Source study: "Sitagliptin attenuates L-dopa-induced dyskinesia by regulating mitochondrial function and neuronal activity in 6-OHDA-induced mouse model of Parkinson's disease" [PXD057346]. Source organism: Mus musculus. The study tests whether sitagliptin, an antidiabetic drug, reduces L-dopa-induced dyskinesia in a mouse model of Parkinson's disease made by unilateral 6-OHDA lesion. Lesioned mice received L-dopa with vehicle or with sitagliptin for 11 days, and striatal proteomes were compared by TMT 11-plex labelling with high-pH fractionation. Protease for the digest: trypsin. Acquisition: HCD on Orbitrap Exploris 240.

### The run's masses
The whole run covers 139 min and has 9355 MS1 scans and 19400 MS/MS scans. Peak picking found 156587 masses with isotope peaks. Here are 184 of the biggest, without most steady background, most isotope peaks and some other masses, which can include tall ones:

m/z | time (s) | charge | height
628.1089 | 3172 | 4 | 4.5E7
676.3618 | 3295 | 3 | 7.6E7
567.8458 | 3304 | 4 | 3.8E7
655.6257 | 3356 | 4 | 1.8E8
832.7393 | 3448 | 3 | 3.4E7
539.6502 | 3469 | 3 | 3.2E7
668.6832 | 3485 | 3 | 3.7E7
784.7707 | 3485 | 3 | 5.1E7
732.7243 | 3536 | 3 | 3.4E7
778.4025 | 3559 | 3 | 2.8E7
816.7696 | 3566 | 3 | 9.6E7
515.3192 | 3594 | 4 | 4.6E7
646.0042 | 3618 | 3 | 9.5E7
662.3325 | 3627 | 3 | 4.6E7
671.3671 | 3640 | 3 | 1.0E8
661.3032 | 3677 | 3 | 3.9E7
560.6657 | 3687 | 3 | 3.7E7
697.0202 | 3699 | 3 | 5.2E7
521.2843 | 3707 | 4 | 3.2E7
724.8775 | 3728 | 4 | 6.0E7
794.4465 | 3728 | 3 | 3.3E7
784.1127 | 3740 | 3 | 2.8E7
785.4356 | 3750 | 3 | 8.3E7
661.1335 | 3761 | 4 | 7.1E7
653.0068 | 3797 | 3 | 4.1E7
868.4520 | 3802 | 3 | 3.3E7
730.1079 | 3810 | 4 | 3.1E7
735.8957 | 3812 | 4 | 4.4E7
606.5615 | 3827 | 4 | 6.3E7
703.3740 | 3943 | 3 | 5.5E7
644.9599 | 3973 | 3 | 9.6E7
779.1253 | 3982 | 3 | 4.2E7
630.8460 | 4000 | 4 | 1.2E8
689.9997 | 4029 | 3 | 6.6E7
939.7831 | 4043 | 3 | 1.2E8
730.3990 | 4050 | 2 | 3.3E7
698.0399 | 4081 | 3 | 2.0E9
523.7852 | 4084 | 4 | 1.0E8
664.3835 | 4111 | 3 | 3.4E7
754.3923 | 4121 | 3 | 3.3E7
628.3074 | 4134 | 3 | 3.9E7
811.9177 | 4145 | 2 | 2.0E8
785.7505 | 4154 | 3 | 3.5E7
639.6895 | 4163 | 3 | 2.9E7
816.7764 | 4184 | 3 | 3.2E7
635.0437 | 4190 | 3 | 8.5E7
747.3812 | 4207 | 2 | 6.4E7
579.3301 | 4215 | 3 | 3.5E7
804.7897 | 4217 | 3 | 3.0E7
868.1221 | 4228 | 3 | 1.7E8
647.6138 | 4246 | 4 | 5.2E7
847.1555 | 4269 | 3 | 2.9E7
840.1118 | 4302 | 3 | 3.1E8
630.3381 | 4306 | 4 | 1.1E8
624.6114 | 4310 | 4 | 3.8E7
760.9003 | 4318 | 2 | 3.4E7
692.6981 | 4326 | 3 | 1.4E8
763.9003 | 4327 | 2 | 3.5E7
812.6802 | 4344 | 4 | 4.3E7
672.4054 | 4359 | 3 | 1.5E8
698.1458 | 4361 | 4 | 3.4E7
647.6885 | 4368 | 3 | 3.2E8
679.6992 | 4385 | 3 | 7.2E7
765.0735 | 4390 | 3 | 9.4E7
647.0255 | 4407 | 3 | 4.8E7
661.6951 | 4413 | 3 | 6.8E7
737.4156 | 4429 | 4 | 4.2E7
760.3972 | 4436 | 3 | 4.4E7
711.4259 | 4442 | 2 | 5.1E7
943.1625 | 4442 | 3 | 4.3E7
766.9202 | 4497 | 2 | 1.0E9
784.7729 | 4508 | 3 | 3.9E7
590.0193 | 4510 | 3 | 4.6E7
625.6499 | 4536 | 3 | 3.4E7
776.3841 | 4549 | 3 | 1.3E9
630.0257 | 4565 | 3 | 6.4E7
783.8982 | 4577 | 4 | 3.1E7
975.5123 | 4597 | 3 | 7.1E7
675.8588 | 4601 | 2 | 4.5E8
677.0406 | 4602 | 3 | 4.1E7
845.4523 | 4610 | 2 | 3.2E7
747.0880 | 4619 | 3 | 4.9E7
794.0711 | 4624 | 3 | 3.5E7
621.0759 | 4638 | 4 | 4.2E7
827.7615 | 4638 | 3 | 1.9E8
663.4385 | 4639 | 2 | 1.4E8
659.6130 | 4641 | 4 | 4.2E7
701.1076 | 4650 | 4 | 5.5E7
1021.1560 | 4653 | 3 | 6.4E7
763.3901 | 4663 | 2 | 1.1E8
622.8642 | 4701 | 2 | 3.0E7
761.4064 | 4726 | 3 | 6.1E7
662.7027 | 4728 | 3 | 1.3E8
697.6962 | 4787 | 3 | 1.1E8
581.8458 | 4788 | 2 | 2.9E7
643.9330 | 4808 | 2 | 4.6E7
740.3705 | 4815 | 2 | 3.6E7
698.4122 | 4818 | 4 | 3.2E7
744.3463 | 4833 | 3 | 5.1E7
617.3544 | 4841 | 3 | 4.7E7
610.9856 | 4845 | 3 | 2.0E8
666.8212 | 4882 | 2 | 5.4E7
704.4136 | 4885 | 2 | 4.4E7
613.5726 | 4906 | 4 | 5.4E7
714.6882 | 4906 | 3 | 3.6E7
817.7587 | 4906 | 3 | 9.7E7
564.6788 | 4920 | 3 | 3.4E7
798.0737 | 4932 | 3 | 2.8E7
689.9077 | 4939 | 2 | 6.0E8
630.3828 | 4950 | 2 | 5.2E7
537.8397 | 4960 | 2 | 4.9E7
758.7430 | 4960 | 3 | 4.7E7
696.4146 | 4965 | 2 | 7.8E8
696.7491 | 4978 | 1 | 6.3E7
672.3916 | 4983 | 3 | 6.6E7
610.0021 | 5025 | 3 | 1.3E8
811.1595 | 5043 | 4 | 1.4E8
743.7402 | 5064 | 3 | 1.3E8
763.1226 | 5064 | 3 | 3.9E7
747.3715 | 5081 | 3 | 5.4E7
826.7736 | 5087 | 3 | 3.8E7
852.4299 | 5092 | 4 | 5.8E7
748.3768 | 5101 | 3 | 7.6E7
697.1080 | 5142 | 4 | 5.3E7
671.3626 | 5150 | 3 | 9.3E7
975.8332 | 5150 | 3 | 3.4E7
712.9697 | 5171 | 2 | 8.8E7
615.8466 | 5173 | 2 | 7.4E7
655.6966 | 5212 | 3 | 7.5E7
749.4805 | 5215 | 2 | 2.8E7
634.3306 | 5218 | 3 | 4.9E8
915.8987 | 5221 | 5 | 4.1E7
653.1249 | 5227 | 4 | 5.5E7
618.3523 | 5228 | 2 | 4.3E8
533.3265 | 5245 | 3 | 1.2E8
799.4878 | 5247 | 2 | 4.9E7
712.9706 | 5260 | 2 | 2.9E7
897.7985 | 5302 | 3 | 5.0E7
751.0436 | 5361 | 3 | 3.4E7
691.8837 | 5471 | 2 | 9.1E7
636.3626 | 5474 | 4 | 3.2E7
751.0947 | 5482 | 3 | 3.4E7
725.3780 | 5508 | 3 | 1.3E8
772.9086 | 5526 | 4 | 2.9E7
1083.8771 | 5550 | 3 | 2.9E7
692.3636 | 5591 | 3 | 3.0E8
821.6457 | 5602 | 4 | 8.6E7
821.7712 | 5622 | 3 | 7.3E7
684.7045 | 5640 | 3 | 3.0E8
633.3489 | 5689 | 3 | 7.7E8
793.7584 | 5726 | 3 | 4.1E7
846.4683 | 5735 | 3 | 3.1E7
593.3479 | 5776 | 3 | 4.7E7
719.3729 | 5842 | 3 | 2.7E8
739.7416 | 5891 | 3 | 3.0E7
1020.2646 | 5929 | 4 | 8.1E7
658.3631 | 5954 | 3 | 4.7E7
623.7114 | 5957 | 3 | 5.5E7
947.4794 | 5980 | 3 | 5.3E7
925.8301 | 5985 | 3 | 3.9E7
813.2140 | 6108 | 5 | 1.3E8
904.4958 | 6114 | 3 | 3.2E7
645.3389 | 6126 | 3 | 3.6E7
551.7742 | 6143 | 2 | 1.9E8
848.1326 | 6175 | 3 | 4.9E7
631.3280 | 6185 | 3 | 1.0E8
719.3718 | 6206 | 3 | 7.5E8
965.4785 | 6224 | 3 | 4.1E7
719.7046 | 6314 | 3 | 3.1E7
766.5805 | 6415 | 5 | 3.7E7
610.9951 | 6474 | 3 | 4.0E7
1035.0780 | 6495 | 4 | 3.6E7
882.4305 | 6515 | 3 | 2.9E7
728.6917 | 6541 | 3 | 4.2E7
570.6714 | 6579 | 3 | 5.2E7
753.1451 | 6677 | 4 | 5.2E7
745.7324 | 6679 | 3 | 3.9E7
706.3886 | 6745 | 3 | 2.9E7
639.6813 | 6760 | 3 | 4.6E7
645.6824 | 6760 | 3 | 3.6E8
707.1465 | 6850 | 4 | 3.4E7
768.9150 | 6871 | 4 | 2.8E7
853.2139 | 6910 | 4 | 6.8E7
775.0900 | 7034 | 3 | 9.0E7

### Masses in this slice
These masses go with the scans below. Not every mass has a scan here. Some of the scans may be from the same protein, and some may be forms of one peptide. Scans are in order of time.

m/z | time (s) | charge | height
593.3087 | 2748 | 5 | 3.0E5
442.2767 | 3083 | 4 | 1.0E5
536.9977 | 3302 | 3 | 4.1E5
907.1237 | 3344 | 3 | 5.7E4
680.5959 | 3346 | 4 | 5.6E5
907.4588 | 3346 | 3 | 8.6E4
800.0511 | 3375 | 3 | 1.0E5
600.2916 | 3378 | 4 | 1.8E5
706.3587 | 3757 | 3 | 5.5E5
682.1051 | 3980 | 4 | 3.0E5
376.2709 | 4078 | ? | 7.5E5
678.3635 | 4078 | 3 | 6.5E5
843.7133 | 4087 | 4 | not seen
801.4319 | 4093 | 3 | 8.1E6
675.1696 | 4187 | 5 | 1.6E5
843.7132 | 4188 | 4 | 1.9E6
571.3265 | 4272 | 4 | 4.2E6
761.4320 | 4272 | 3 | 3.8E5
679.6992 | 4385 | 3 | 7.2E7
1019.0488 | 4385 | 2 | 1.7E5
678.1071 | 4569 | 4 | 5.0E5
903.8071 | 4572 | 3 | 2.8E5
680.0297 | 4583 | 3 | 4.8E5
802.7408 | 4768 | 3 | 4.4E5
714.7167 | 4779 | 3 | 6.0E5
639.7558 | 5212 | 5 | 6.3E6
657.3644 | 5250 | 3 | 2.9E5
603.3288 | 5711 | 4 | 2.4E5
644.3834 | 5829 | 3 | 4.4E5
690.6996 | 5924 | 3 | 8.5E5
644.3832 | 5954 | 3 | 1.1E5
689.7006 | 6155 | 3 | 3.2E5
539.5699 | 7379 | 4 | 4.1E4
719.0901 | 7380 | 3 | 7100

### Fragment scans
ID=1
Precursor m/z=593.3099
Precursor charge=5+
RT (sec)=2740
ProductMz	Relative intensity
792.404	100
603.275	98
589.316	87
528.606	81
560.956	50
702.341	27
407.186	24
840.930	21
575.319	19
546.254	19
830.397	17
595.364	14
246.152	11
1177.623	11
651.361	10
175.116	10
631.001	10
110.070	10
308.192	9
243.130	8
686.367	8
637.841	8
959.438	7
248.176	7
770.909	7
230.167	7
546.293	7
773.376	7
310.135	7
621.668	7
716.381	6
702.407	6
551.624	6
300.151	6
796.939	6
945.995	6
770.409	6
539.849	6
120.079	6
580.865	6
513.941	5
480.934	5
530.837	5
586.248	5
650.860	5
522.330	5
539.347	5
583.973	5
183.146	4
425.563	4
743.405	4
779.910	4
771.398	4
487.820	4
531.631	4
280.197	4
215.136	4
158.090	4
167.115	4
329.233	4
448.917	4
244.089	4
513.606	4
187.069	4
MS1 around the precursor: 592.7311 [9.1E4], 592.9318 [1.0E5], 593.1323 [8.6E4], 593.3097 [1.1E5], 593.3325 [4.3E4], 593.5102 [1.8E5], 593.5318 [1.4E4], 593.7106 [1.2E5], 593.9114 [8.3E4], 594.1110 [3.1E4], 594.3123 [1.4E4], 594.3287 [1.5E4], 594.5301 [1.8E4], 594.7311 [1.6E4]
Peak assignments:
110.070  immonium H
158.090  y1-17
175.116  y1
187.069  internal EG
215.136  internal LE-28
230.167  tag ion
243.130  internal LE
244.089  internal NE
246.152  y2
300.151  internal LEG
308.192  internal PPI
310.135  internal PPD
329.233  b1
407.186  y9-17^2+
425.563  b9^3+
528.606  b12^3+
546.254  y5
560.956  b13^3+
586.248  y6-17
589.316  b8^2+
603.275  y6
631.001  b15^3+
637.841  b9^2+
686.367  b10^2+
702.341  y7
773.376  y8
792.404  b12^2+
830.397  y9
840.930  b13^2+
945.995  b15^2+
959.438  y10
1177.623  b8
Peptide: (tmt)-VHYARPSHPPPDPPILEGAVGGNEAR
Confidence: 0.99
Alternative assignments: none in contention

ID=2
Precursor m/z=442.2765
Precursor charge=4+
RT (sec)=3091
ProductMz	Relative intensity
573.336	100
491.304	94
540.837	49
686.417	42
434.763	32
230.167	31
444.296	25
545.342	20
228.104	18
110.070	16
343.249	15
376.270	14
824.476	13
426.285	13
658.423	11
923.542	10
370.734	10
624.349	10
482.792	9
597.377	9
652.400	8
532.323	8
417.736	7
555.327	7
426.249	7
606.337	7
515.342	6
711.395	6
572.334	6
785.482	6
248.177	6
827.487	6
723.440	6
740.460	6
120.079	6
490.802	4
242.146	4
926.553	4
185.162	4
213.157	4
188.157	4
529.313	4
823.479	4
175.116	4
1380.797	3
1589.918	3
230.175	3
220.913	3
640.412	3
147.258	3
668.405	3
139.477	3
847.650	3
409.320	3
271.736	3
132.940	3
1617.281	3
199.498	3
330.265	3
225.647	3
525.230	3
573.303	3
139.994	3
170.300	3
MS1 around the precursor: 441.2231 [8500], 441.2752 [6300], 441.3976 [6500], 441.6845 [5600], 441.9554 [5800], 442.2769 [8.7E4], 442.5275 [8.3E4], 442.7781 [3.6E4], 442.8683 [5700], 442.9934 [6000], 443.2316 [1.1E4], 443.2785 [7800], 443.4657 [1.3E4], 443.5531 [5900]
Peak assignments:
110.070  immonium H
185.162  internal LV-28
213.157  internal LV
230.167  tag ion
242.146  internal LQ
343.249  b1
370.734  y4^2+
376.270  y1
426.249  y5-17^2+
426.285  b2-18
434.763  y5^2+
444.296  b2
482.792  y6-17^2+
491.304  y6^2+
515.342  y2-17
532.323  y7-17^2+
540.837  y7^2+
545.342  a3
555.327  b3-18
573.336  b3
597.377  y8^2+
652.400  y3-17
658.423  a4
668.405  b4-18
686.417  b4
723.440  y4-17
740.460  y4
785.482  b5
Peptide: (tmt)-LTELVLQAHRK(tmt)
Confidence: 0.99
Alternative assignments: none in contention

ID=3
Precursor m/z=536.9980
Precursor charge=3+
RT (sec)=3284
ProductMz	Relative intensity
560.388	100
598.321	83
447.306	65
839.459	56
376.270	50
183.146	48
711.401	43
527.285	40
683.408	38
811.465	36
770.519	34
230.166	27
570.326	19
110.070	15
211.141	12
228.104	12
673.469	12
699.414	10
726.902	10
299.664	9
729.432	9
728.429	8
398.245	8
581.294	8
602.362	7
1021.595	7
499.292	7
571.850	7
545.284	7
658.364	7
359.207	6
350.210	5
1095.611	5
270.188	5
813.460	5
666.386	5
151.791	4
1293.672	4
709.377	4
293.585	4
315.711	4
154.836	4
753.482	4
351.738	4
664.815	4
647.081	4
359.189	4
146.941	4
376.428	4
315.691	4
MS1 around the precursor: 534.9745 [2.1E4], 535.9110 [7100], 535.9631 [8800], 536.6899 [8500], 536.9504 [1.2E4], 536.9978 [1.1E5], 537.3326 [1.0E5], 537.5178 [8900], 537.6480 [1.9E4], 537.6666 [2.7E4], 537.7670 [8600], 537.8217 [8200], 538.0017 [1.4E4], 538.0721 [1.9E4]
Peak assignments:
183.146  internal PI-28
211.141  internal PI
230.166  tag ion
270.188  b2
299.664  b5^2+
376.270  y1
398.245  b3
447.306  y2
499.292  a4
527.285  b4
560.388  y3
570.326  a5
581.294  b5-17
598.321  b5
673.469  y4
683.408  a6
711.401  b6
770.519  y5
811.465  a7
839.459  b7
Peptide: RLQEALQPILAK(tmt)
Confidence: 0.99
Alternative assignments: none in contention

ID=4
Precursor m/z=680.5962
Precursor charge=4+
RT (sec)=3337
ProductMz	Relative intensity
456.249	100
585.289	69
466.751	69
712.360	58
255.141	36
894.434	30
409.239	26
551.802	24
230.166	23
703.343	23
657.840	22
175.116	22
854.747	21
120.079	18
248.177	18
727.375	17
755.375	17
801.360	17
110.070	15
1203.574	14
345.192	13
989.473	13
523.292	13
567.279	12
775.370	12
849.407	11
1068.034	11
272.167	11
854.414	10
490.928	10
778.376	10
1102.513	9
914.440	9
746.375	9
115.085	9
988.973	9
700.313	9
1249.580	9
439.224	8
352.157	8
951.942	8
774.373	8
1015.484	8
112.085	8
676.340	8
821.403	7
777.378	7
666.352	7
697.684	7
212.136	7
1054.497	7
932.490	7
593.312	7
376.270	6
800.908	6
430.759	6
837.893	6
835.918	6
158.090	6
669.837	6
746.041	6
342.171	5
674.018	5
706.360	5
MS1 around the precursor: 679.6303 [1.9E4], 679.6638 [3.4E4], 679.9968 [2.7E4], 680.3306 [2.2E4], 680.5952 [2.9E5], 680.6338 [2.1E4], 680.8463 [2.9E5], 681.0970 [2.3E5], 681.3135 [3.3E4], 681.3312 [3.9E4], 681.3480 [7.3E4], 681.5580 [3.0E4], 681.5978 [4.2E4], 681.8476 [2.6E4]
Peak assignments:
112.085  immonium R-17
120.079  immonium F
158.090  y1-17
175.116  y1
230.166  tag ion
255.141  y2-17
272.167  y2
342.171  y3-17
345.192  b1
409.239  b3^2+
439.224  y4-17
456.249  y4
466.751  b4^2+
490.928  b9^3+
523.292  b5^2+
551.802  b6^2+
567.279  y5-18
585.289  y5
657.840  b8^2+
674.018  b14^3+
676.340  p-17^4+
700.313  y6
703.343  y12^2+
712.360  b15^3+
727.375  b9-17^2+
755.375  b16^3+
800.908  b10-17^2+
801.360  y7
837.893  y15^2+
894.434  y16^2+
914.440  y8
932.490  b4
951.942  y17^2+
1015.484  y9
1068.034  b15^2+
1102.513  y10
1249.580  y11
Peptide: (tmt)-DK(tmt)DDLGPDRFSTLTDEPSPR
Confidence: 0.99
Alternative assignments: none in contention

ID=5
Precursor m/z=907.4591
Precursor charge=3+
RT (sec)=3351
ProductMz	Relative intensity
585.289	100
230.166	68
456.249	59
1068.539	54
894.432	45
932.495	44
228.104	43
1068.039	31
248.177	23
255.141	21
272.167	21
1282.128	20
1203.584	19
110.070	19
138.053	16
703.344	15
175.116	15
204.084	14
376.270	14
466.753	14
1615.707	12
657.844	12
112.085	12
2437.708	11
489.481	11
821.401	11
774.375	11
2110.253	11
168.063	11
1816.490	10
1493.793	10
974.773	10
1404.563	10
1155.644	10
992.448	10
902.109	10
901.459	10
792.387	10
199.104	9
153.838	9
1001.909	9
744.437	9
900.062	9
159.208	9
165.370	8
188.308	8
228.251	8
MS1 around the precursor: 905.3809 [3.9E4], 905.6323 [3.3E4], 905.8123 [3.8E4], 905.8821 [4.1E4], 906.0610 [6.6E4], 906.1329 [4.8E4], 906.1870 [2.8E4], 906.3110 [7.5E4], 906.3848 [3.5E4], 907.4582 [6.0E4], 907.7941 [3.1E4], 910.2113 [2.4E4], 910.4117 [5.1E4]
Peak assignments:
112.085  immonium R-17
175.116  y1
230.166  tag ion
255.141  y2-17
272.167  y2
456.249  y4
466.753  b4^2+
585.289  y5
657.844  b8^2+
703.344  y12^2+
894.432  y16^2+
932.495  b4
1068.039  b15^2+
1068.539  b15^2+ 13C
Peptide: (tmt)-DK(tmt)DDLGPDRFSTLTDEPSPR isolated at M+1
Confidence: 0.90
Alternative assignments: none in contention

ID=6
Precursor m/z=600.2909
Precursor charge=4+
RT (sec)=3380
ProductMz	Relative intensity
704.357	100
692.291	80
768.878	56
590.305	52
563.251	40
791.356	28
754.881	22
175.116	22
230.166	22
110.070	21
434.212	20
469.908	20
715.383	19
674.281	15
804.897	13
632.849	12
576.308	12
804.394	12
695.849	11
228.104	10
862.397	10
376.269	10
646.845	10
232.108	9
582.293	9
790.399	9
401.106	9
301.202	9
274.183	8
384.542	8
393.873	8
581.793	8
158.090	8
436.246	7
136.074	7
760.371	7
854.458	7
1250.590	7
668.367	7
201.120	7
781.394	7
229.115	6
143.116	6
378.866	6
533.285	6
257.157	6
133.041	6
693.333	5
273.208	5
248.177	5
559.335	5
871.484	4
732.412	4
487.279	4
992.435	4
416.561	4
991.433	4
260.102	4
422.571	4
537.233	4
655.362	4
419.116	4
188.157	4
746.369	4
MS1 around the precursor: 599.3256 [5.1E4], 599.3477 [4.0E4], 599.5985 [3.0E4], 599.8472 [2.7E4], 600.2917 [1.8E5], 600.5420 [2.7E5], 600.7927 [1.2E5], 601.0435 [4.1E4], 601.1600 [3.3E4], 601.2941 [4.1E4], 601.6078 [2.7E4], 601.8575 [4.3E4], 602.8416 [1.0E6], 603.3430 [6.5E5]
Peak assignments:
110.070  immonium H
133.041  immonium C(cam)
158.090  y1-17
175.116  y1
201.120  internal LD-28
229.115  internal LD
230.166  tag ion
232.108  internal C(cam)V-28
257.157  y2-17
260.102  internal C(cam)V
273.208  a1
274.183  y2
301.202  b1
393.873  b8^3+
401.106  internal EEC(cam)-18
419.116  internal EEC(cam)
434.212  y3
436.246  b5^2+
469.908  b10^3+
487.279  b2
533.285  b7^2+
563.251  y4
581.793  b8-17^2+
582.293  b8-17^2+ 13C
590.305  b8^2+
646.845  b9^2+
674.281  y5-18
692.291  y5
695.849  b10-17^2+
704.357  b10^2+
715.383  b4
760.371  b11-17^2+
768.878  b11^2+
791.356  y6
804.394  b12^2+
804.897  b12^2+ 13C
854.458  b5-17
862.397  y7
871.484  b5
991.433  y8
992.435  y8 13C
Peptide: (tmt)-AWLDRHGNLDEAVEEC(cam)VR
Confidence: 0.99
Alternative assignments: none in contention

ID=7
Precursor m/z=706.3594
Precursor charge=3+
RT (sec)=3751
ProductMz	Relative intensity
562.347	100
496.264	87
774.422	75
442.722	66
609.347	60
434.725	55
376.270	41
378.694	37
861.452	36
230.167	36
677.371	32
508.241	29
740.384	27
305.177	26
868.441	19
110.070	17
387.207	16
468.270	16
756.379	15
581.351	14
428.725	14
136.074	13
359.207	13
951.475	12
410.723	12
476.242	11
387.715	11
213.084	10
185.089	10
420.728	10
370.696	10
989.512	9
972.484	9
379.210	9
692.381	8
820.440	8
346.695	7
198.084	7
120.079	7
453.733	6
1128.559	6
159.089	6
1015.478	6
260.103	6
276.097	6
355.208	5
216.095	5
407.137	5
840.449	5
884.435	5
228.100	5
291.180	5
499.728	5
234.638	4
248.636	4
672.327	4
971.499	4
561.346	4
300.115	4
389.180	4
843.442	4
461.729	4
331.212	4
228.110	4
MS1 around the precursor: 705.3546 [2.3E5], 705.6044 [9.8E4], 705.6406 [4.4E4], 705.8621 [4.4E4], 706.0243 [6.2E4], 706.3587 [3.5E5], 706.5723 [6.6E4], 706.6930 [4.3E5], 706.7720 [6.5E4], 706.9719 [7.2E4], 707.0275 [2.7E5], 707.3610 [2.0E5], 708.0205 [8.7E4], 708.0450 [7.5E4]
Peak assignments:
110.070  immonium H
159.089  immonium W
185.089  internal SP
198.084  internal QS-18
213.084  internal PD
216.095  internal QS
230.167  tag ion
248.636  b2^2+
260.103  internal MQ
276.097  internal QM(ox)
300.115  internal SPD
305.177  b3^2+
331.212  a1
359.207  b1
370.696  b4^2+
376.270  y1
387.715  y4^2+
389.180  internal QM(ox)L
407.137  internal MQM(ox)
434.725  b5^2+
468.270  a2
496.264  b2
499.728  b6-17^2+
508.241  b6^2+
562.347  y2
581.351  a3
609.347  b3
672.327  b9^2+
677.371  y3
740.384  b4
774.422  y4
840.449  a5
843.442  y5-18
861.452  y5
868.441  b5
951.475  b6-64
971.499  y6-18
972.484  y6-17
989.512  y6
1015.478  b6
1128.559  b7
Peptide: (tmt)-EHIMQM(ox)LQSPDWK(tmt)
Confidence: 0.75
Alternative assignments: (tmt)-EHIM(ox)QMLQSPDWK(tmt) (0.25)

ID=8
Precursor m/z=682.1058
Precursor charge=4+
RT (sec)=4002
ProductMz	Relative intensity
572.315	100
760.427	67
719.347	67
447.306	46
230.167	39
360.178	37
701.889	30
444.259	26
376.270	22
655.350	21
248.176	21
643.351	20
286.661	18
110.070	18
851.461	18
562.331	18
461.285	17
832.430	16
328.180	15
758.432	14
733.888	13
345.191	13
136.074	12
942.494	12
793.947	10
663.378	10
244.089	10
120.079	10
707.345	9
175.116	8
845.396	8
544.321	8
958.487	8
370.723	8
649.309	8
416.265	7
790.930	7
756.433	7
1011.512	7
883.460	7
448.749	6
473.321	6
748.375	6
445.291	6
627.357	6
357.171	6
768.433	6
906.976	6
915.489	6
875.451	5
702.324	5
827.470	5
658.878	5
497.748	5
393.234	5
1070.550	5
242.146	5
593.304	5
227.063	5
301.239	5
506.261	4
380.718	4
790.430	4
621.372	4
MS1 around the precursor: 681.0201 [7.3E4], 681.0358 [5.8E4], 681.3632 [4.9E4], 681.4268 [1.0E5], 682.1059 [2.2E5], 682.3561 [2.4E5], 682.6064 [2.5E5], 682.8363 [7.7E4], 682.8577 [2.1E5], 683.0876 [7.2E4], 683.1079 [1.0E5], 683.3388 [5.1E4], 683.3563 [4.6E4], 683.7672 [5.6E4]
Peak assignments:
230.167  tag ion
242.146  internal LQ
244.089  internal QD
345.191  b1
357.171  internal LQD
376.270  y1
380.718  y5^2+
416.265  a2
444.259  b2
445.291  internal SK(tmt)
447.306  y2
544.321  a3
562.331  y3
572.315  b3
655.350  b4-64
663.378  y4
701.889  y9-64^2+
702.324  b4-17
707.345  internal SK(tmt)M(ox)D
719.347  b4
733.888  y9^2+
758.432  y10-64^2+
760.427  y5
768.433  b5-64
790.430  y10^2+
790.930  y10^2+ 13C
832.430  b5
851.461  y12-64^2+
875.451  y6
883.460  y12^2+
958.487  y7-64
1011.512  b7-64
Peptide: (tmt)-DVQM(ox)LQDAISK(tmt)M(ox)DPTDAK(tmt)
Confidence: 0.99
Alternative assignments: none in contention

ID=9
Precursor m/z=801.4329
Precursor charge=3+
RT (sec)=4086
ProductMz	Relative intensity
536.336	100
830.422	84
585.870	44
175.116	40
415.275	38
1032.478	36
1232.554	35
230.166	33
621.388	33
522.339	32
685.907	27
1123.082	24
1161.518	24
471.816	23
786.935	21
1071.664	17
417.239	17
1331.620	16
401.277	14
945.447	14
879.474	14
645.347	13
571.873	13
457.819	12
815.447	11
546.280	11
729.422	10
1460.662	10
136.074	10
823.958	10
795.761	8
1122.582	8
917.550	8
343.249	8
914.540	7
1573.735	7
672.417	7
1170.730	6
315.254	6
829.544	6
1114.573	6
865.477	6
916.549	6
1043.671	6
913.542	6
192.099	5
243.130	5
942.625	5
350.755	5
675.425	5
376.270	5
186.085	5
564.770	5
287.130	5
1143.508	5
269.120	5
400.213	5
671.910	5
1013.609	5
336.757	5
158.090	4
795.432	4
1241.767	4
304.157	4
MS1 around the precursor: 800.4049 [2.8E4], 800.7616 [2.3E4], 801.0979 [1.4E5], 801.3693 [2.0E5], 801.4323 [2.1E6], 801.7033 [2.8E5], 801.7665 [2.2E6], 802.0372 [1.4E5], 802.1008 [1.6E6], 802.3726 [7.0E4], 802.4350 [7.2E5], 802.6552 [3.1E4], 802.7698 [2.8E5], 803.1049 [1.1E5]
Peak assignments:
158.090  y1-17
175.116  y1
186.085  internal GQ
230.166  tag ion
243.130  internal EL
287.130  y2-17
304.157  y2
315.254  a1
343.249  b1
350.755  b2^2+
400.213  y3-17
415.275  b3^2+
417.239  y3
471.816  b4^2+
536.336  b5^2+
546.280  y4
585.870  b6^2+
621.388  b7^2+
645.347  y5
685.907  b8^2+
729.422  b9^2+
786.935  b10^2+
795.432  p-18^3+
795.761  p-17^3+
815.447  b11^2+
829.544  b3
830.422  y7
879.474  b12^2+
942.625  b4
945.447  y8
1032.478  y9
1043.671  a5
1071.664  b5
1143.508  y10-18
1161.518  y10
1170.730  b6
1232.554  y11
1241.767  b7
1331.620  y12
1460.662  y13
1573.735  y14
Peptide: (tmt)-LK(tmt)ELEVAESDGQVELER
Confidence: 0.99
Alternative assignments: none in contention

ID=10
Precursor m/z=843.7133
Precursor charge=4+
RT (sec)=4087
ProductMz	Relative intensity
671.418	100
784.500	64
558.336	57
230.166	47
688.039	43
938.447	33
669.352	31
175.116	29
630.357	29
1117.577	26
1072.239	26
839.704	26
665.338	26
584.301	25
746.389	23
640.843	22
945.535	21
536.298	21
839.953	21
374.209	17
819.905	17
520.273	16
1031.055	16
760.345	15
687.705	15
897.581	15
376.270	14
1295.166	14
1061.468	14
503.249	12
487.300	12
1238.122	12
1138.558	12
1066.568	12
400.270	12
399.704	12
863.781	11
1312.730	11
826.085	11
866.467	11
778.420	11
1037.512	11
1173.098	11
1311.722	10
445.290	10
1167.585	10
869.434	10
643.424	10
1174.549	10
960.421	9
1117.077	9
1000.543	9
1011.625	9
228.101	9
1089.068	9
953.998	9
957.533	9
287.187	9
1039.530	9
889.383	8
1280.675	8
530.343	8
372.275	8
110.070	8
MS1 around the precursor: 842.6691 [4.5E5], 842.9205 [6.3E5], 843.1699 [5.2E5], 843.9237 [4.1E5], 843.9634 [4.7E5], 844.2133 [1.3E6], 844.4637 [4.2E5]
Peak assignments:
175.116  y1
230.166  tag ion
287.187  b1
372.275  a2
374.209  y3
400.270  b2
487.300  b3
503.249  y4
530.343  a4
558.336  b4
630.357  y12^3+
643.424  a5
671.418  b5
687.705  y14^3+
760.345  y6
784.500  b6
889.383  y7
897.581  b7
960.421  y8
1011.625  b8
1031.055  y14^2+
1061.468  y9
1066.568  b24^3+
1117.077  y16^2+
1174.549  y10
1238.122  y18^2+
1311.722  b11
1312.730  b11 13C
Peptide: (tmt)-GISALLLNQGN(deam)GDK(tmt)K(tmt)ITAEQEEAQR
Confidence: 0.98
Alternative assignments: none in contention

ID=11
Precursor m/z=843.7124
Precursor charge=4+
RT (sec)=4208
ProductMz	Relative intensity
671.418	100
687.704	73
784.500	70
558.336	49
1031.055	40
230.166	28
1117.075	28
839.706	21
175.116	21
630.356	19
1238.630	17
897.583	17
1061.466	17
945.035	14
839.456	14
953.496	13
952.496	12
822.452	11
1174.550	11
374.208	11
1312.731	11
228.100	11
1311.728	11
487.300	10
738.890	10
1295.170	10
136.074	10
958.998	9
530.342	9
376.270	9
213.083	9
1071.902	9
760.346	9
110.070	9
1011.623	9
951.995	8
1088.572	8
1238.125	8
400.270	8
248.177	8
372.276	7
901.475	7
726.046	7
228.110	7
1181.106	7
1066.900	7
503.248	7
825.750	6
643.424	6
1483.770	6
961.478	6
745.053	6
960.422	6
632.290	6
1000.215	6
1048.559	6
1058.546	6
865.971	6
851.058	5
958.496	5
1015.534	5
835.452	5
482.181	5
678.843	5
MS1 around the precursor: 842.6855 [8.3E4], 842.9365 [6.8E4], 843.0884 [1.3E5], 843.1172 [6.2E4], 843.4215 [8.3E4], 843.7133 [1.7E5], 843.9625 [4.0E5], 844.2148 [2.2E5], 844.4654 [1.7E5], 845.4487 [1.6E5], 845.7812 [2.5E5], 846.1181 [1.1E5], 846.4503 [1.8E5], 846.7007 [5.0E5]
Same precursor as scan 10, but 2 min later. Shared peaks include that scan's y8, y9, y10, y12^3+, y14^2+, y14^3+, y16^2+ and y18^2+.
Peak assignments:
175.116  y1
230.166  tag ion
372.276  a2
374.208  y3
400.270  b2
487.300  b3
503.248  y4
530.342  a4
558.336  b4
630.356  y12^3+
632.290  y5
643.424  a5
671.418  b5
687.704  y14^3+
726.046  y15^3+
745.053  y16^3+
760.346  y6
784.500  b6
825.750  y18^3+
839.456  p-17^4+
839.706  p-17^4+ 13C
897.583  b7
945.035  y12^2+
960.422  y8
1000.215  b22^3+
1011.623  b8
1031.055  y14^2+
1061.466  y9
1088.572  y15^2+
1117.075  y16^2+
1174.550  y10
1181.106  y17^2+
1238.125  y18^2+
1238.630  y18^2+ 13C
1311.728  b11
1312.731  b11 13C
1483.770  b13
Peptide: (tmt)-GISALLLNQGN(deam)GDK(tmt)K(tmt)ITAEQEEAQR
Confidence: 0.99
Alternative assignments: none in contention

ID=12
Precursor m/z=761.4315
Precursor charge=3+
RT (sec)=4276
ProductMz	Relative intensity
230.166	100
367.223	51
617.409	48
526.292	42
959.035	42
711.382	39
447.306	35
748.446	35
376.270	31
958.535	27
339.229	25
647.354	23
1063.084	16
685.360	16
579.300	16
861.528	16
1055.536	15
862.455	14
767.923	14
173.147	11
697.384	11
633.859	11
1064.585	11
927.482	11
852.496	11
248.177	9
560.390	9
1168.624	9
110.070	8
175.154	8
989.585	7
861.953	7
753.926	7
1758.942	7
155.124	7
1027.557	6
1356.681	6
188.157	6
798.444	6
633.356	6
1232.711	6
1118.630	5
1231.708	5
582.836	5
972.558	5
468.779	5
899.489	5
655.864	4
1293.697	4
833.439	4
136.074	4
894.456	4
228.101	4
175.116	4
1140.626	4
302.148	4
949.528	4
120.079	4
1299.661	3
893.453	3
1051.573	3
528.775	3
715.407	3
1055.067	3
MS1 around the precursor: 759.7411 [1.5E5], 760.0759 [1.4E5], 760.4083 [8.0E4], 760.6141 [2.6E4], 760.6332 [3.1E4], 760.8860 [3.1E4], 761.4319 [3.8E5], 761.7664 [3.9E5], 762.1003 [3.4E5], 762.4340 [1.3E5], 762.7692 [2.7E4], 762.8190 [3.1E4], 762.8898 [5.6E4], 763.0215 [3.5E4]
Peak assignments:
110.070  immonium H
230.166  tag ion
302.148  internal LMG
339.229  a1
367.223  b1
376.270  y1
447.306  y2
468.779  b4^2+
526.292  b5^2+
560.390  y3
579.300  b3
582.836  b6^2+
617.409  y4
647.354  b7^2+
685.360  internal PDK(tmt)D
711.382  b8^2+
715.407  internal K(tmt)DLE
748.446  y5
767.923  b9^2+
798.444  internal PDK(tmt)DL
833.439  b10^2+
852.496  y11^2+
861.528  y6
861.953  b11^2+
862.455  b11^2+ 13C
927.482  internal PDK(tmt)DLE
949.528  y13-18^2+
958.535  y13^2+
959.035  y13^2+ 13C
972.558  y7-17
989.585  y7
1051.573  b5
1118.630  y8
1231.708  y9
1232.711  y9 13C
1293.697  b7
Peptide: (tmt)-HPDK(tmt)DLEQLMGIAK(tmt)
Confidence: 0.99
Alternative assignments: none in contention

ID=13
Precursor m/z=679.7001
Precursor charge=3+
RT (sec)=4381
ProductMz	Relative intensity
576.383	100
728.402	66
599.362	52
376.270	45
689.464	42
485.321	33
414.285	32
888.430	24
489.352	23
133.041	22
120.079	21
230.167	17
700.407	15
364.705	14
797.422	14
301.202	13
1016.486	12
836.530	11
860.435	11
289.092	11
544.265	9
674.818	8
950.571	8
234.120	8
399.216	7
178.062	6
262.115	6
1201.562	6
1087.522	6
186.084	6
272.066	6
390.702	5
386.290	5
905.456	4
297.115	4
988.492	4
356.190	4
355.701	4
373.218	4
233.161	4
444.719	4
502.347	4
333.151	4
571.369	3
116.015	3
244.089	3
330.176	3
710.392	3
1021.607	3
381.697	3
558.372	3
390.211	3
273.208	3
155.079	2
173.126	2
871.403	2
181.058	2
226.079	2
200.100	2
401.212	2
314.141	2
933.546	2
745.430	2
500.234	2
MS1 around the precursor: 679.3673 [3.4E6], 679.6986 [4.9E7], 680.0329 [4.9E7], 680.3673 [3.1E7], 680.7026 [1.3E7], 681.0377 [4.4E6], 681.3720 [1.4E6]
Peak assignments:
120.079  immonium F
133.041  immonium C(cam)
186.084  internal AN
200.100  internal QA
226.079  internal NE-18
230.167  tag ion
234.120  internal NF-28
244.089  internal NE
262.115  internal NF
273.208  a1
289.092  internal C(cam)Q
301.202  b1
314.141  internal QAN
333.151  internal ANF
376.270  y1
386.290  a2
414.285  b2
485.321  b3
489.352  y2
558.372  y3-18
571.369  a4
576.383  y3
599.362  b4
689.464  y4
700.407  a5
710.392  b5-18
728.402  b5
836.530  y5
860.435  y13-17^2+
871.403  b6-17
888.430  b6
933.546  y6-17
950.571  y6
988.492  a7
1016.486  b7
1021.607  y7
1087.522  b8
1201.562  b9
Peptide: (tmt)-AIANEC(cam)QANFISIK(tmt)
Confidence: 0.99
Alternative assignments: none in contention

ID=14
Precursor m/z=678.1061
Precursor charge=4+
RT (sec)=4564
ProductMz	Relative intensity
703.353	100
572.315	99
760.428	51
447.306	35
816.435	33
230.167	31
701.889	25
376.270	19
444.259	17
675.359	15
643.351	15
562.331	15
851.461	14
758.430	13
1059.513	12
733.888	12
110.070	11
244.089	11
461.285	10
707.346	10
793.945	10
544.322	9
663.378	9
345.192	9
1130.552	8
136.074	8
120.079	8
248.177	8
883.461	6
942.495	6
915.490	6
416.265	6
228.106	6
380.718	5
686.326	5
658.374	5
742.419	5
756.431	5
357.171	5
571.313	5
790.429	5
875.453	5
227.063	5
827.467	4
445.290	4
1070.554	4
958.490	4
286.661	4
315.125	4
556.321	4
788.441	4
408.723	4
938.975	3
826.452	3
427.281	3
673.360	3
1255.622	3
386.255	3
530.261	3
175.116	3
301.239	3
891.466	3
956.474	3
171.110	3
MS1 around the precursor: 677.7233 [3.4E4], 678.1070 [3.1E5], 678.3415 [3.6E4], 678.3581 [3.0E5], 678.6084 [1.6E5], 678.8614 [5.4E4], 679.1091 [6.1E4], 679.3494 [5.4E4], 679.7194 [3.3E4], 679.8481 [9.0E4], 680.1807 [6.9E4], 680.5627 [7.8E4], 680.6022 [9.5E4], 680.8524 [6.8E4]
Relative to scan 8, the neutral mass is about 16.00 Da lighter. Recurring here: scan 8's y3, y4, y5, y5^2+, y6, y9^2+, y10^2+ and y12^2+. Moved by the same mass: scan 8's b4 to 703.353, b5 to 816.435.
Peak assignments:
230.167  tag ion
244.089  internal QD
315.125  internal QDA
345.192  b1
357.171  internal LQD
376.270  y1
380.718  y5^2+
416.265  a2
427.281  internal SK(tmt)-18
444.259  b2
445.290  internal SK(tmt)
447.306  y2
544.322  a3
562.331  y3
572.315  b3
663.378  y4
675.359  a4
686.326  b4-17
701.889  y9-64^2+
703.353  b4
707.346  internal SK(tmt)M(ox)D
733.888  y9^2+
742.419  y5-18
758.430  y10-64^2+
760.428  y5
788.441  a5
790.429  y10^2+
816.435  b5
851.461  y12-64^2+
875.453  y6
883.461  y12^2+
938.975  y13-17^2+
958.490  y7-64
1059.513  b7
1130.552  b8
Peptide: (tmt)-DVQMLQDAISK(tmt)M(ox)DPTDAK(tmt)
Confidence: 0.99
Alternative assignments: none in contention

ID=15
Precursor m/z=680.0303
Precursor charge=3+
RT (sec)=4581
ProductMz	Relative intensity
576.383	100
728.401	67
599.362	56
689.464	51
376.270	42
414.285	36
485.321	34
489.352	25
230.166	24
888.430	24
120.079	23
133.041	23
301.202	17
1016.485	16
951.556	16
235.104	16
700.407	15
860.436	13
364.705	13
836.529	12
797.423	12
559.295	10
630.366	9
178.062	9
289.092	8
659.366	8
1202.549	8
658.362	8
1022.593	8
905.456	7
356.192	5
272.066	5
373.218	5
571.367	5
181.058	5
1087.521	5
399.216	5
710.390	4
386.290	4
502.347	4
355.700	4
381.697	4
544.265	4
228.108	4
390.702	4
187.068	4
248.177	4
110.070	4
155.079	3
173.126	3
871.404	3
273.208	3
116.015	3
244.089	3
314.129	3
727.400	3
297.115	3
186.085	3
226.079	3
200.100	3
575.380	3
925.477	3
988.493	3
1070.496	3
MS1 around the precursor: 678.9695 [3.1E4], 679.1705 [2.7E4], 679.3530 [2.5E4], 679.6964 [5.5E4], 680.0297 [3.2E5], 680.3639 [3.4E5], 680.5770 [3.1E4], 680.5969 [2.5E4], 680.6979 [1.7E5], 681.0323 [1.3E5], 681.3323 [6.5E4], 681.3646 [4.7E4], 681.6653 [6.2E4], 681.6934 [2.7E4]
Compared with scan 13, this peptide measures about 0.99 Da heavier. Recurring here: that scan's b6, b7, b8, y1, y2, y3, y4 and y5. Moved by the same mass: that scan's b9 to 1202.549, y6 to 951.556, y7 to 1022.593.
Peak assignments:
120.079  immonium F
133.041  immonium C(cam)
186.085  internal AN
187.068  internal AN(deam)
200.100  internal QA
226.079  internal NE-18
230.166  tag ion
244.089  internal NE
273.208  a1
289.092  internal C(cam)Q
301.202  b1
376.270  y1
386.290  a2
414.285  b2
485.321  b3
489.352  y2
571.367  a4
576.383  y3
599.362  b4
689.464  y4
700.407  a5
710.390  b5-18
728.401  b5
836.529  y5
860.436  y13-18^2+
871.404  b6-17
888.430  b6
951.556  y6
988.493  a7
1016.485  b7
1022.593  y7
1070.496  b8-17
1087.521  b8
1202.549  b9
Peptide: (tmt)-AIANEC(cam)QAN(deam)FISIK(tmt)
Confidence: 0.99
Alternative assignments: none in contention

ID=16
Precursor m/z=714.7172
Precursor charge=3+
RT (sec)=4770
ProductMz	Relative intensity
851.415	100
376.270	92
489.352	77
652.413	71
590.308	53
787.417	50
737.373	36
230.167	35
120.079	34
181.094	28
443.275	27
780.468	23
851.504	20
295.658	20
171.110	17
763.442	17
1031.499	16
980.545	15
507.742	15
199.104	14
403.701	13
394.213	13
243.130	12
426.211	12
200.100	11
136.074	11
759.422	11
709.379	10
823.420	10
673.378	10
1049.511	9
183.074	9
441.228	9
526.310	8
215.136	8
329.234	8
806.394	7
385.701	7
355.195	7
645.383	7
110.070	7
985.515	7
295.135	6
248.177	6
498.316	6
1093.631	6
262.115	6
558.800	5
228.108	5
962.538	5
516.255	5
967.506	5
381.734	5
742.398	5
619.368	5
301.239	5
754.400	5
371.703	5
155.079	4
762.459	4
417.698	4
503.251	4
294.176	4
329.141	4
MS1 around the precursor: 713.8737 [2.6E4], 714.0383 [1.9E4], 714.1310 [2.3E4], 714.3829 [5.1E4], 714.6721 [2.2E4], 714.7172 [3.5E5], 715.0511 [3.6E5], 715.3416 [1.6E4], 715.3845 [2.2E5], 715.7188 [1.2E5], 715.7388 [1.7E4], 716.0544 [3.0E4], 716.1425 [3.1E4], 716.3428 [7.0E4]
Peak assignments:
120.079  immonium F
136.074  immonium Y
171.110  internal PT-28
181.094  internal PT-18
199.104  internal PT
200.100  internal AQ
215.136  internal TL
230.167  tag ion
243.130  internal LE
262.115  internal FN
301.239  a1
329.141  internal EAQ
329.234  b1
376.270  y1
441.228  internal PTLE
443.275  b2
489.352  y2
526.310  b3-64
590.308  b3
652.413  y3
673.378  b4-64
709.379  a4
737.373  b4
762.459  y4-18
763.442  y4-17
780.468  y4
787.417  b5-64
823.420  a5
851.415  b5
851.504  y5
962.538  y6-18
980.545  y6
985.515  b7-64
1031.499  b7-18
1049.511  b7
1093.631  y7
Peptide: (tmt)-VNM(ox)FNPTLEAQYIK(tmt)
Confidence: 0.99
Alternative assignments: none in contention

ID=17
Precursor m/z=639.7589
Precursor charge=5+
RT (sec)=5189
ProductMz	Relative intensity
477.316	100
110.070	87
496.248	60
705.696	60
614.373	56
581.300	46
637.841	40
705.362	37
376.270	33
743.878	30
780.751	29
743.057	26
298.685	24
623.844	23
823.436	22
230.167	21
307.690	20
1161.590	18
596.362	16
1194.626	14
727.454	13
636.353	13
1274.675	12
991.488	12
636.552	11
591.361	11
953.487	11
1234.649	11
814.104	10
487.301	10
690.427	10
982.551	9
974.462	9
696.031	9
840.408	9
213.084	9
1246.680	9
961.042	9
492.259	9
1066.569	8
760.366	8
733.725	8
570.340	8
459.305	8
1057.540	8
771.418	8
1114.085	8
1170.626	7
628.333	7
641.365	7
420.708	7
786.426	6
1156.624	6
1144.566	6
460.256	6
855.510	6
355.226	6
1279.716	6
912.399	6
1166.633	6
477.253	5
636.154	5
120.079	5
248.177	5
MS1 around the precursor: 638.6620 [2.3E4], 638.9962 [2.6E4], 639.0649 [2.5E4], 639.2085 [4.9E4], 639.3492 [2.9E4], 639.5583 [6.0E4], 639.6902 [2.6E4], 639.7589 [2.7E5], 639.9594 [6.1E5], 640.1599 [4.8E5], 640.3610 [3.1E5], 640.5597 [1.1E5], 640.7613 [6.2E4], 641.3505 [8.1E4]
Peak assignments:
110.070  immonium H
120.079  immonium F
213.084  internal PD
230.167  tag ion
298.685  y3-18^2+
307.690  y3^2+
355.226  y4-18^2+
376.270  y1
459.305  y2-18
477.316  y2
492.259  b2
496.248  b6^2+
570.340  y13^3+
581.300  b8^2+
596.362  y3-18
614.373  y3
636.154  p-18^5+
636.353  p-17^5+
636.552  p-17^5+ 13C
637.841  b9^2+
705.362  b17^3+
705.696  b17^3+ 13C
727.454  y4
743.057  b18^3+
743.878  b11^2+
760.366  b4-17
780.751  b19^3+
823.436  b20^3+
855.510  y5
961.042  y15^2+
974.462  b6-17
991.488  b6
1057.540  b17^2+
1114.085  b18^2+
1144.566  b8-17
1161.590  b8
1170.626  b19^2+
1234.649  b20^2+
1246.680  a9
1274.675  b9
Peptide: (tmt)-FDREVDIGIPDATGRLEILQIHTK(tmt)
Confidence: 0.99
Alternative assignments: none in contention

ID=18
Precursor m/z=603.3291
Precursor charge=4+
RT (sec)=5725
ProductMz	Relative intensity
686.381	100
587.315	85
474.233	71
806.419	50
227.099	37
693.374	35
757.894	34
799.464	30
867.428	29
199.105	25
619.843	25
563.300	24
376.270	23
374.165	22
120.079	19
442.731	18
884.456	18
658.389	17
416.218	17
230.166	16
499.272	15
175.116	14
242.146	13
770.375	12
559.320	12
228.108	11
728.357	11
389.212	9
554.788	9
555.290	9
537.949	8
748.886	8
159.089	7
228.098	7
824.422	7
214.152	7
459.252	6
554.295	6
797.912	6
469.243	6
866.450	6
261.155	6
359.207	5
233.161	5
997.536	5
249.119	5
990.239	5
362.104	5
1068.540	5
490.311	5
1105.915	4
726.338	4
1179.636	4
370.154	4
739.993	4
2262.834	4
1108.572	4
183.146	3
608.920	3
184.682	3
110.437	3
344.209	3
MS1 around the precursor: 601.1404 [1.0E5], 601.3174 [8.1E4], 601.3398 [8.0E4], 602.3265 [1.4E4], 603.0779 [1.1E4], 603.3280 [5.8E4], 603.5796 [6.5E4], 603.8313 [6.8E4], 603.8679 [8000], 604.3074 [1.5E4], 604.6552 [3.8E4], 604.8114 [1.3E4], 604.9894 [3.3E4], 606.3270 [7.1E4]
Peak assignments:
120.079  immonium F
175.116  y1
199.105  internal PE-28
214.152  internal LQ-28
227.099  internal PE
230.166  tag ion
233.161  internal FL-28
242.146  internal LQ
261.155  internal FL
359.207  b1
374.165  internal PEF
389.212  internal FLQ
416.218  y4
442.731  y8^2+
469.243  internal PSQR
474.233  b2
499.272  y9^2+
537.949  y14^3+
554.295  y10-18^2+
554.788  y10-17^2+
555.290  y5-17
559.320  a3
563.300  y10^2+
587.315  b3
619.843  y11^2+
658.389  a4
686.381  b4
693.374  y12^2+
748.886  y13-18^2+
757.894  y13^2+
770.375  y7-17
797.912  y14-17^2+
799.464  b5
806.419  y14^2+
866.450  y8-18
867.428  y8-17
884.456  y8
997.536  y9
1108.572  y10-17
Peptide: (tmt)-EDLVLPEFLQLPSQRPGSR
Confidence: 0.99
Alternative assignments: none in contention

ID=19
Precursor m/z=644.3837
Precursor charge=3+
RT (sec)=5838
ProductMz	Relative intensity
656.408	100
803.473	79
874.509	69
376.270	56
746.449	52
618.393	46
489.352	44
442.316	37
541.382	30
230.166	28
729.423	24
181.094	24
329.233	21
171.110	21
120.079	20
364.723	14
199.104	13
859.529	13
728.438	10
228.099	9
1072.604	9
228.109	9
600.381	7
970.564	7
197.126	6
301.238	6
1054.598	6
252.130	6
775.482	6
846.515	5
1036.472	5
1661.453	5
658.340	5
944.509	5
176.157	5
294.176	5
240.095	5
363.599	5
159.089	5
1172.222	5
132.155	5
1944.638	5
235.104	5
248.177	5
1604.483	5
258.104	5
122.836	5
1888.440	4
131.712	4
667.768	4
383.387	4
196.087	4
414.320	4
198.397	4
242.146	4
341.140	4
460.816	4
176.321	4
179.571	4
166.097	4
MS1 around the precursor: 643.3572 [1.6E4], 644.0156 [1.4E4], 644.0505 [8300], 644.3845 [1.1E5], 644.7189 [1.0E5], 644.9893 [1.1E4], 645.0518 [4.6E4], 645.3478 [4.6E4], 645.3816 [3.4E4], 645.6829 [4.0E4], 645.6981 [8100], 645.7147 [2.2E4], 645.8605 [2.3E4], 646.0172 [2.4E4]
Peak assignments:
120.079  immonium F
171.110  internal PT-28
181.094  internal PT-18
199.104  internal PT
230.166  tag ion
240.095  internal QE-18
242.146  internal IQ
258.104  internal QE
301.238  a1
329.233  b1
364.723  y4-18^2+
376.270  y1
414.320  a2
442.316  b2
489.352  y2
541.382  b3
600.381  y3-18
618.393  y3
656.408  b4
728.438  y4-18
729.423  y4-17
746.449  y4
775.482  a5
803.473  b5
846.515  a6
859.529  y5
874.509  b6
1054.598  b8-18
1072.604  b8
Peptide: (tmt)-VIVN(deam)FAPTIQEIK(tmt)
Confidence: 0.99
Alternative assignments: none in contention

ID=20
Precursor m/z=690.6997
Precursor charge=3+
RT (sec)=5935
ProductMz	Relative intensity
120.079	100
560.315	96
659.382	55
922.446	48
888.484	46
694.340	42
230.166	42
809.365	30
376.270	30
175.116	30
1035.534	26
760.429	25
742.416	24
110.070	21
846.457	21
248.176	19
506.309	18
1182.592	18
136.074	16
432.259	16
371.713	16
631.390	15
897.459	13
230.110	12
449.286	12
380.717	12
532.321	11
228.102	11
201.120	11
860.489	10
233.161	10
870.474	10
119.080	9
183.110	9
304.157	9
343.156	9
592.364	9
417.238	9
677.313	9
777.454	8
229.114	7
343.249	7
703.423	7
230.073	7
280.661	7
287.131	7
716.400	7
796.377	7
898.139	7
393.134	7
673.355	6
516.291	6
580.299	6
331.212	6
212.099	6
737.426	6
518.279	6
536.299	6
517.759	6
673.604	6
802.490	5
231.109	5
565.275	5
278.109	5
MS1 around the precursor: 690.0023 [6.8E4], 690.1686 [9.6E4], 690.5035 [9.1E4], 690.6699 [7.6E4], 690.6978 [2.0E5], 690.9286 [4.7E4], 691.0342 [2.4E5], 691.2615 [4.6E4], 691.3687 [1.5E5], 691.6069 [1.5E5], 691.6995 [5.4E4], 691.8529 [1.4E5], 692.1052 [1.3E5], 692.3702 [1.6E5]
Peak assignments:
120.079  immonium F
136.074  immonium Y
175.116  y1
183.110  internal VT-18
201.120  internal VT
212.099  internal TQ-18
229.114  internal LD
230.073  internal DN
230.110  internal TQ
230.166  tag ion
278.109  internal NY
287.131  y2-17
304.157  y2
331.212  b1
343.156  internal LDN
393.134  internal DNY
417.238  y3
432.259  b2
532.321  a3
560.315  b3
580.299  y4
631.390  a4
659.382  b4
677.313  y5-17
694.340  y5
742.416  b5-18
760.429  b5
809.365  y6
860.489  a6
870.474  b6-18
888.484  b6
922.446  y7
1035.534  y8
1182.592  y9
Peptide: (tmt)-TTQVTQFILDNYIER
Confidence: 0.99
Alternative assignments: none in contention

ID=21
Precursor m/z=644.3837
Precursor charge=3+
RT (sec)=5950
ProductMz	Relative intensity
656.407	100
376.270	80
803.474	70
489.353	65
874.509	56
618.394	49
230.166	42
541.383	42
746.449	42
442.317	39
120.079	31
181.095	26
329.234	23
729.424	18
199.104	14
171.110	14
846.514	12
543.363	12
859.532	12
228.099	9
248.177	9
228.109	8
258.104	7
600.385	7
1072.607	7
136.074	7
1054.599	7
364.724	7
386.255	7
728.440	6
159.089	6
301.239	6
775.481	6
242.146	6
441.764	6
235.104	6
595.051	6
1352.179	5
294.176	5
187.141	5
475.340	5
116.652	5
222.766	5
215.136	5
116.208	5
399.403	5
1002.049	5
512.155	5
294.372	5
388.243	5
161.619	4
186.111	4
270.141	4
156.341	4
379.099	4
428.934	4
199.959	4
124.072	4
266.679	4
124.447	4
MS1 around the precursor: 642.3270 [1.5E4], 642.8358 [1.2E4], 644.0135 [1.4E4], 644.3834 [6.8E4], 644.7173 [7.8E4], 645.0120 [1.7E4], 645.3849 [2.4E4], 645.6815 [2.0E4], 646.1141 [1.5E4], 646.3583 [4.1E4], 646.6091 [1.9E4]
The same precursor as scan 19, but 2 min later. The peaks in common include that scan's b5, b6, b8, y1, y2, y3, y4 and y5.
Peak assignments:
120.079  immonium F
171.110  internal PT-28
181.095  internal PT-18
187.141  internal TI-28
199.104  internal PT
215.136  internal TI
230.166  tag ion
242.146  internal IQ
258.104  internal QE
270.141  internal APT
301.239  a1
329.234  b1
364.724  y4-18^2+
376.270  y1
442.317  b2
489.353  y2
541.383  b3
600.385  y3-18
618.394  y3
656.407  b4
728.440  y4-18
729.424  y4-17
746.449  y4
775.481  a5
803.474  b5
846.514  a6
859.532  y5
874.509  b6
1054.599  b8-18
1072.607  b8
Peptide: (tmt)-VIVN(deam)FAPTIQEIK(tmt)
Confidence: 0.99
Alternative assignments: none in contention

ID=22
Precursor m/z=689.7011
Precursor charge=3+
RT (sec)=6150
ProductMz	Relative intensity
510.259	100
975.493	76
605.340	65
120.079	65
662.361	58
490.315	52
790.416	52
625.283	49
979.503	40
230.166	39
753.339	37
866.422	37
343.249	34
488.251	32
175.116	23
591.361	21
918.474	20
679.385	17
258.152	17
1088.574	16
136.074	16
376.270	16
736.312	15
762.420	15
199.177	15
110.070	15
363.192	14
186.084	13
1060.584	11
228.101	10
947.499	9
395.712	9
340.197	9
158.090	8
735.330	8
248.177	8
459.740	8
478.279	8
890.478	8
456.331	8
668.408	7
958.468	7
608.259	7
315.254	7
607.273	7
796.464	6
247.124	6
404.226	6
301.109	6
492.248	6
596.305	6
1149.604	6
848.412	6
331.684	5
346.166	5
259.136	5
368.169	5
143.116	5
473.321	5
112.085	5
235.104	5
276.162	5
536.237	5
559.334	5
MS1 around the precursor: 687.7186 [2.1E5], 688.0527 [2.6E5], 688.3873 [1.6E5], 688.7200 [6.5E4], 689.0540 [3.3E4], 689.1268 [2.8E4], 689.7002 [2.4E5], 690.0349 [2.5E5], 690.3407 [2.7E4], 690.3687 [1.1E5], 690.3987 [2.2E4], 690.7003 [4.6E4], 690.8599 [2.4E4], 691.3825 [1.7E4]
Peak assignments:
112.085  immonium R-17
120.079  immonium F
158.090  y1-17
175.116  y1
186.084  internal GQ
230.166  tag ion
235.104  internal FS
258.152  y2-18
259.136  y2-17
276.162  y2
301.109  internal N(deam)GQ
315.254  a1
343.249  b1
346.166  y3-17
363.192  y3
368.169  y6-18^2+
488.251  y13^3+
490.315  b2
492.248  y4-18
510.259  y4
605.340  b3
607.273  y5-18
608.259  y5-17
625.283  y5
662.361  b4
735.330  y6-18
736.312  y6-17
753.339  y6
762.420  a5
790.416  b5
848.412  y7-18
866.422  y7
890.478  a6
918.474  b6
947.499  a7
958.468  b7-17
975.493  b7
979.503  y8
1060.584  a8
1088.574  b8
1149.604  y10
Peptide: (tmt)-LFN(deam)GQQGIIIQN(deam)FSTR
Confidence: 0.99
Alternative assignments: none in contention

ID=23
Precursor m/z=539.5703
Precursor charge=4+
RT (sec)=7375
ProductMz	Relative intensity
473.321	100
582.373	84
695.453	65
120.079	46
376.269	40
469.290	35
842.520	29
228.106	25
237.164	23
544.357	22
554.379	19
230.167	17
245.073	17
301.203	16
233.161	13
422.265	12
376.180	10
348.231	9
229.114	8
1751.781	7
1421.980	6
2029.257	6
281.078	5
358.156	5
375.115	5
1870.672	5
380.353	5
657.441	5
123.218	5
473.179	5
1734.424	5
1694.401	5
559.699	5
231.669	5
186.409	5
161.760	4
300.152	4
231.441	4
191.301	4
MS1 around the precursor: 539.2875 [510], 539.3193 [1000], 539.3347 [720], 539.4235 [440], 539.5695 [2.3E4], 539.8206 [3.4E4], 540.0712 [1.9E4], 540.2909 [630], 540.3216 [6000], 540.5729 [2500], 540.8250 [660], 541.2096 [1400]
Peak assignments:
120.079  immonium F
229.114  internal ID
230.167  tag ion
237.164  y2^2+
245.073  internal DE
300.152  internal LDA
301.203  b1
358.156  internal IDE
376.180  internal FID
376.269  y1
469.290  b3
473.179  internal DELD
473.321  y2
544.357  y3
554.379  a4
582.373  b4
657.441  y4
695.453  b5
842.520  b6
Peptide: (tmt)-APAIIFIDELDAIAPK(tmt)
Confidence: 0.99
Alternative assignments: none in contention

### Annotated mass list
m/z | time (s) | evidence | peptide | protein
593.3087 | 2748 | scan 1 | (tmt)-VHYARPSHPPPDPPILEGAVGGNEAR | Gapvd1
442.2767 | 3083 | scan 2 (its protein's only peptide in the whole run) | (tmt)-LTELVLQAHRK(tmt) | Rab15 (rests on one peptide)
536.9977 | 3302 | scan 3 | RLQEALQPILAK(tmt) | Rgs14
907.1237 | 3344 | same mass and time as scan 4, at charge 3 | (tmt)-DK(tmt)DDLGPDRFSTLTDEPSPR | Gapvd1
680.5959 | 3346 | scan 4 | (tmt)-DK(tmt)DDLGPDRFSTLTDEPSPR | Gapvd1
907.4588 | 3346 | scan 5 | (tmt)-DK(tmt)DDLGPDRFSTLTDEPSPR isolated at M+1 | Gapvd1
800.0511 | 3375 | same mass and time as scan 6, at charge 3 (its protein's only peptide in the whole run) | (tmt)-AWLDRHGNLDEAVEEC(cam)VR | Rnf31 (rests on one peptide)
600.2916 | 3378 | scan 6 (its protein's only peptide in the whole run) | (tmt)-AWLDRHGNLDEAVEEC(cam)VR | Rnf31 (rests on one peptide)
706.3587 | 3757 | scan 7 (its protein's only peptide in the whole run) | (tmt)-EHIMQM(ox)LQSPDWK(tmt) (site uncertain) | Ranbp6 (rests on one peptide)
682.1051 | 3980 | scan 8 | (tmt)-DVQM(ox)LQDAISK(tmt)M(ox)DPTDAK(tmt) | Cdc37
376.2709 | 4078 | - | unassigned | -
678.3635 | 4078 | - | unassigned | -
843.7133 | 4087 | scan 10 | (tmt)-GISALLLNQGN(deam)GDK(tmt)K(tmt)ITAEQEEAQR | Slc8a2
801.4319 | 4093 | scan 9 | (tmt)-LK(tmt)ELEVAESDGQVELER | Cdc37
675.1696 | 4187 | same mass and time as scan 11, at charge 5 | (tmt)-GISALLLNQGN(deam)GDK(tmt)K(tmt)ITAEQEEAQR | Slc8a2
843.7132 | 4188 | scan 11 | (tmt)-GISALLLNQGN(deam)GDK(tmt)K(tmt)ITAEQEEAQR | Slc8a2
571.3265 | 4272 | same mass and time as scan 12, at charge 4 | (tmt)-HPDK(tmt)DLEQLMGIAK(tmt) | Slc8a2
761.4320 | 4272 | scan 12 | (tmt)-HPDK(tmt)DLEQLMGIAK(tmt) | Slc8a2
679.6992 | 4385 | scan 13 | (tmt)-AIANEC(cam)QANFISIK(tmt) | Vcp
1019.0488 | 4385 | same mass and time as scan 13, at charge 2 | (tmt)-AIANEC(cam)QANFISIK(tmt) | Vcp
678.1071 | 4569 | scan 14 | (tmt)-DVQMLQDAISK(tmt)M(ox)DPTDAK(tmt) | Cdc37
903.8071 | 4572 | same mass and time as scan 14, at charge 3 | (tmt)-DVQMLQDAISK(tmt)M(ox)DPTDAK(tmt) | Cdc37
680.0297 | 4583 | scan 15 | (tmt)-AIANEC(cam)QAN(deam)FISIK(tmt) | Vcp
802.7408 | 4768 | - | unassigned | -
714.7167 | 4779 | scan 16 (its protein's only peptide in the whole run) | (tmt)-VNM(ox)FNPTLEAQYIK(tmt) | Mfge8 (rests on one peptide)
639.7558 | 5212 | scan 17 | (tmt)-FDREVDIGIPDATGRLEILQIHTK(tmt) | Vcp
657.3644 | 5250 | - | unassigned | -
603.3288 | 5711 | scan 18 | (tmt)-EDLVLPEFLQLPSQRPGSR | Rgs14
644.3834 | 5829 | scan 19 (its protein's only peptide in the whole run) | (tmt)-VIVN(deam)FAPTIQEIK(tmt) | Negr1 (rests on one peptide)
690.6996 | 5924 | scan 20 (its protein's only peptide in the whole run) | (tmt)-TTQVTQFILDNYIER | Dhx36 (rests on one peptide)
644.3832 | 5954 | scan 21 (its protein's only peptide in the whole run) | (tmt)-VIVN(deam)FAPTIQEIK(tmt) | Negr1 (rests on one peptide)
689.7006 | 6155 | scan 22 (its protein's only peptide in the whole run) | (tmt)-LFN(deam)GQQGIIIQN(deam)FSTR | Negr1 (rests on one peptide)
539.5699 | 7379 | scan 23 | (tmt)-APAIIFIDELDAIAPK(tmt) | Vcp
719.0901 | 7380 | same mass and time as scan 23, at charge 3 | (tmt)-APAIIFIDELDAIAPK(tmt) | Vcp

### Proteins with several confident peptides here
- Scans 1, 4 and 5: 2 peptides of GTPase-activating protein and VPS9 domain-containing protein 1 (Gapvd1, Q6PAR5). These scans cover residues 845-870 and 1000-1019 of its 1458 residues.
- Scans 3 and 18: 2 peptides of Regulator of G-protein signaling 14 (Rgs14, P97492). These scans cover residues 397-408 and 525-543 of its 547 residues.
- Scans 8, 9 and 14: 2 peptides of Hsp90 co-chaperone Cdc37 (Cdc37, Q61081). These scans cover residues 68-84 and 314-331 of its 379 residues.
- Scans 10, 11 and 12: 2 peptides of Sodium/calcium exchanger 2 (Slc8a2, Q8K596). These scans cover residues 326-339 and 620-644 of its 921 residues.
- Scans 13, 15, 17 and 23: 3 peptides of Transitional endoplasmic reticulum ATPase (Vcp, Q01853). These scans cover residues 297-312, 363-386 and 530-543 of its 806 residues.
- Scans 19, 21 and 22: 2 peptides of Neuronal growth regulator 1 (Negr1, Q80Z24). These scans cover residues 213-225 and 258-273 of its 348 residues.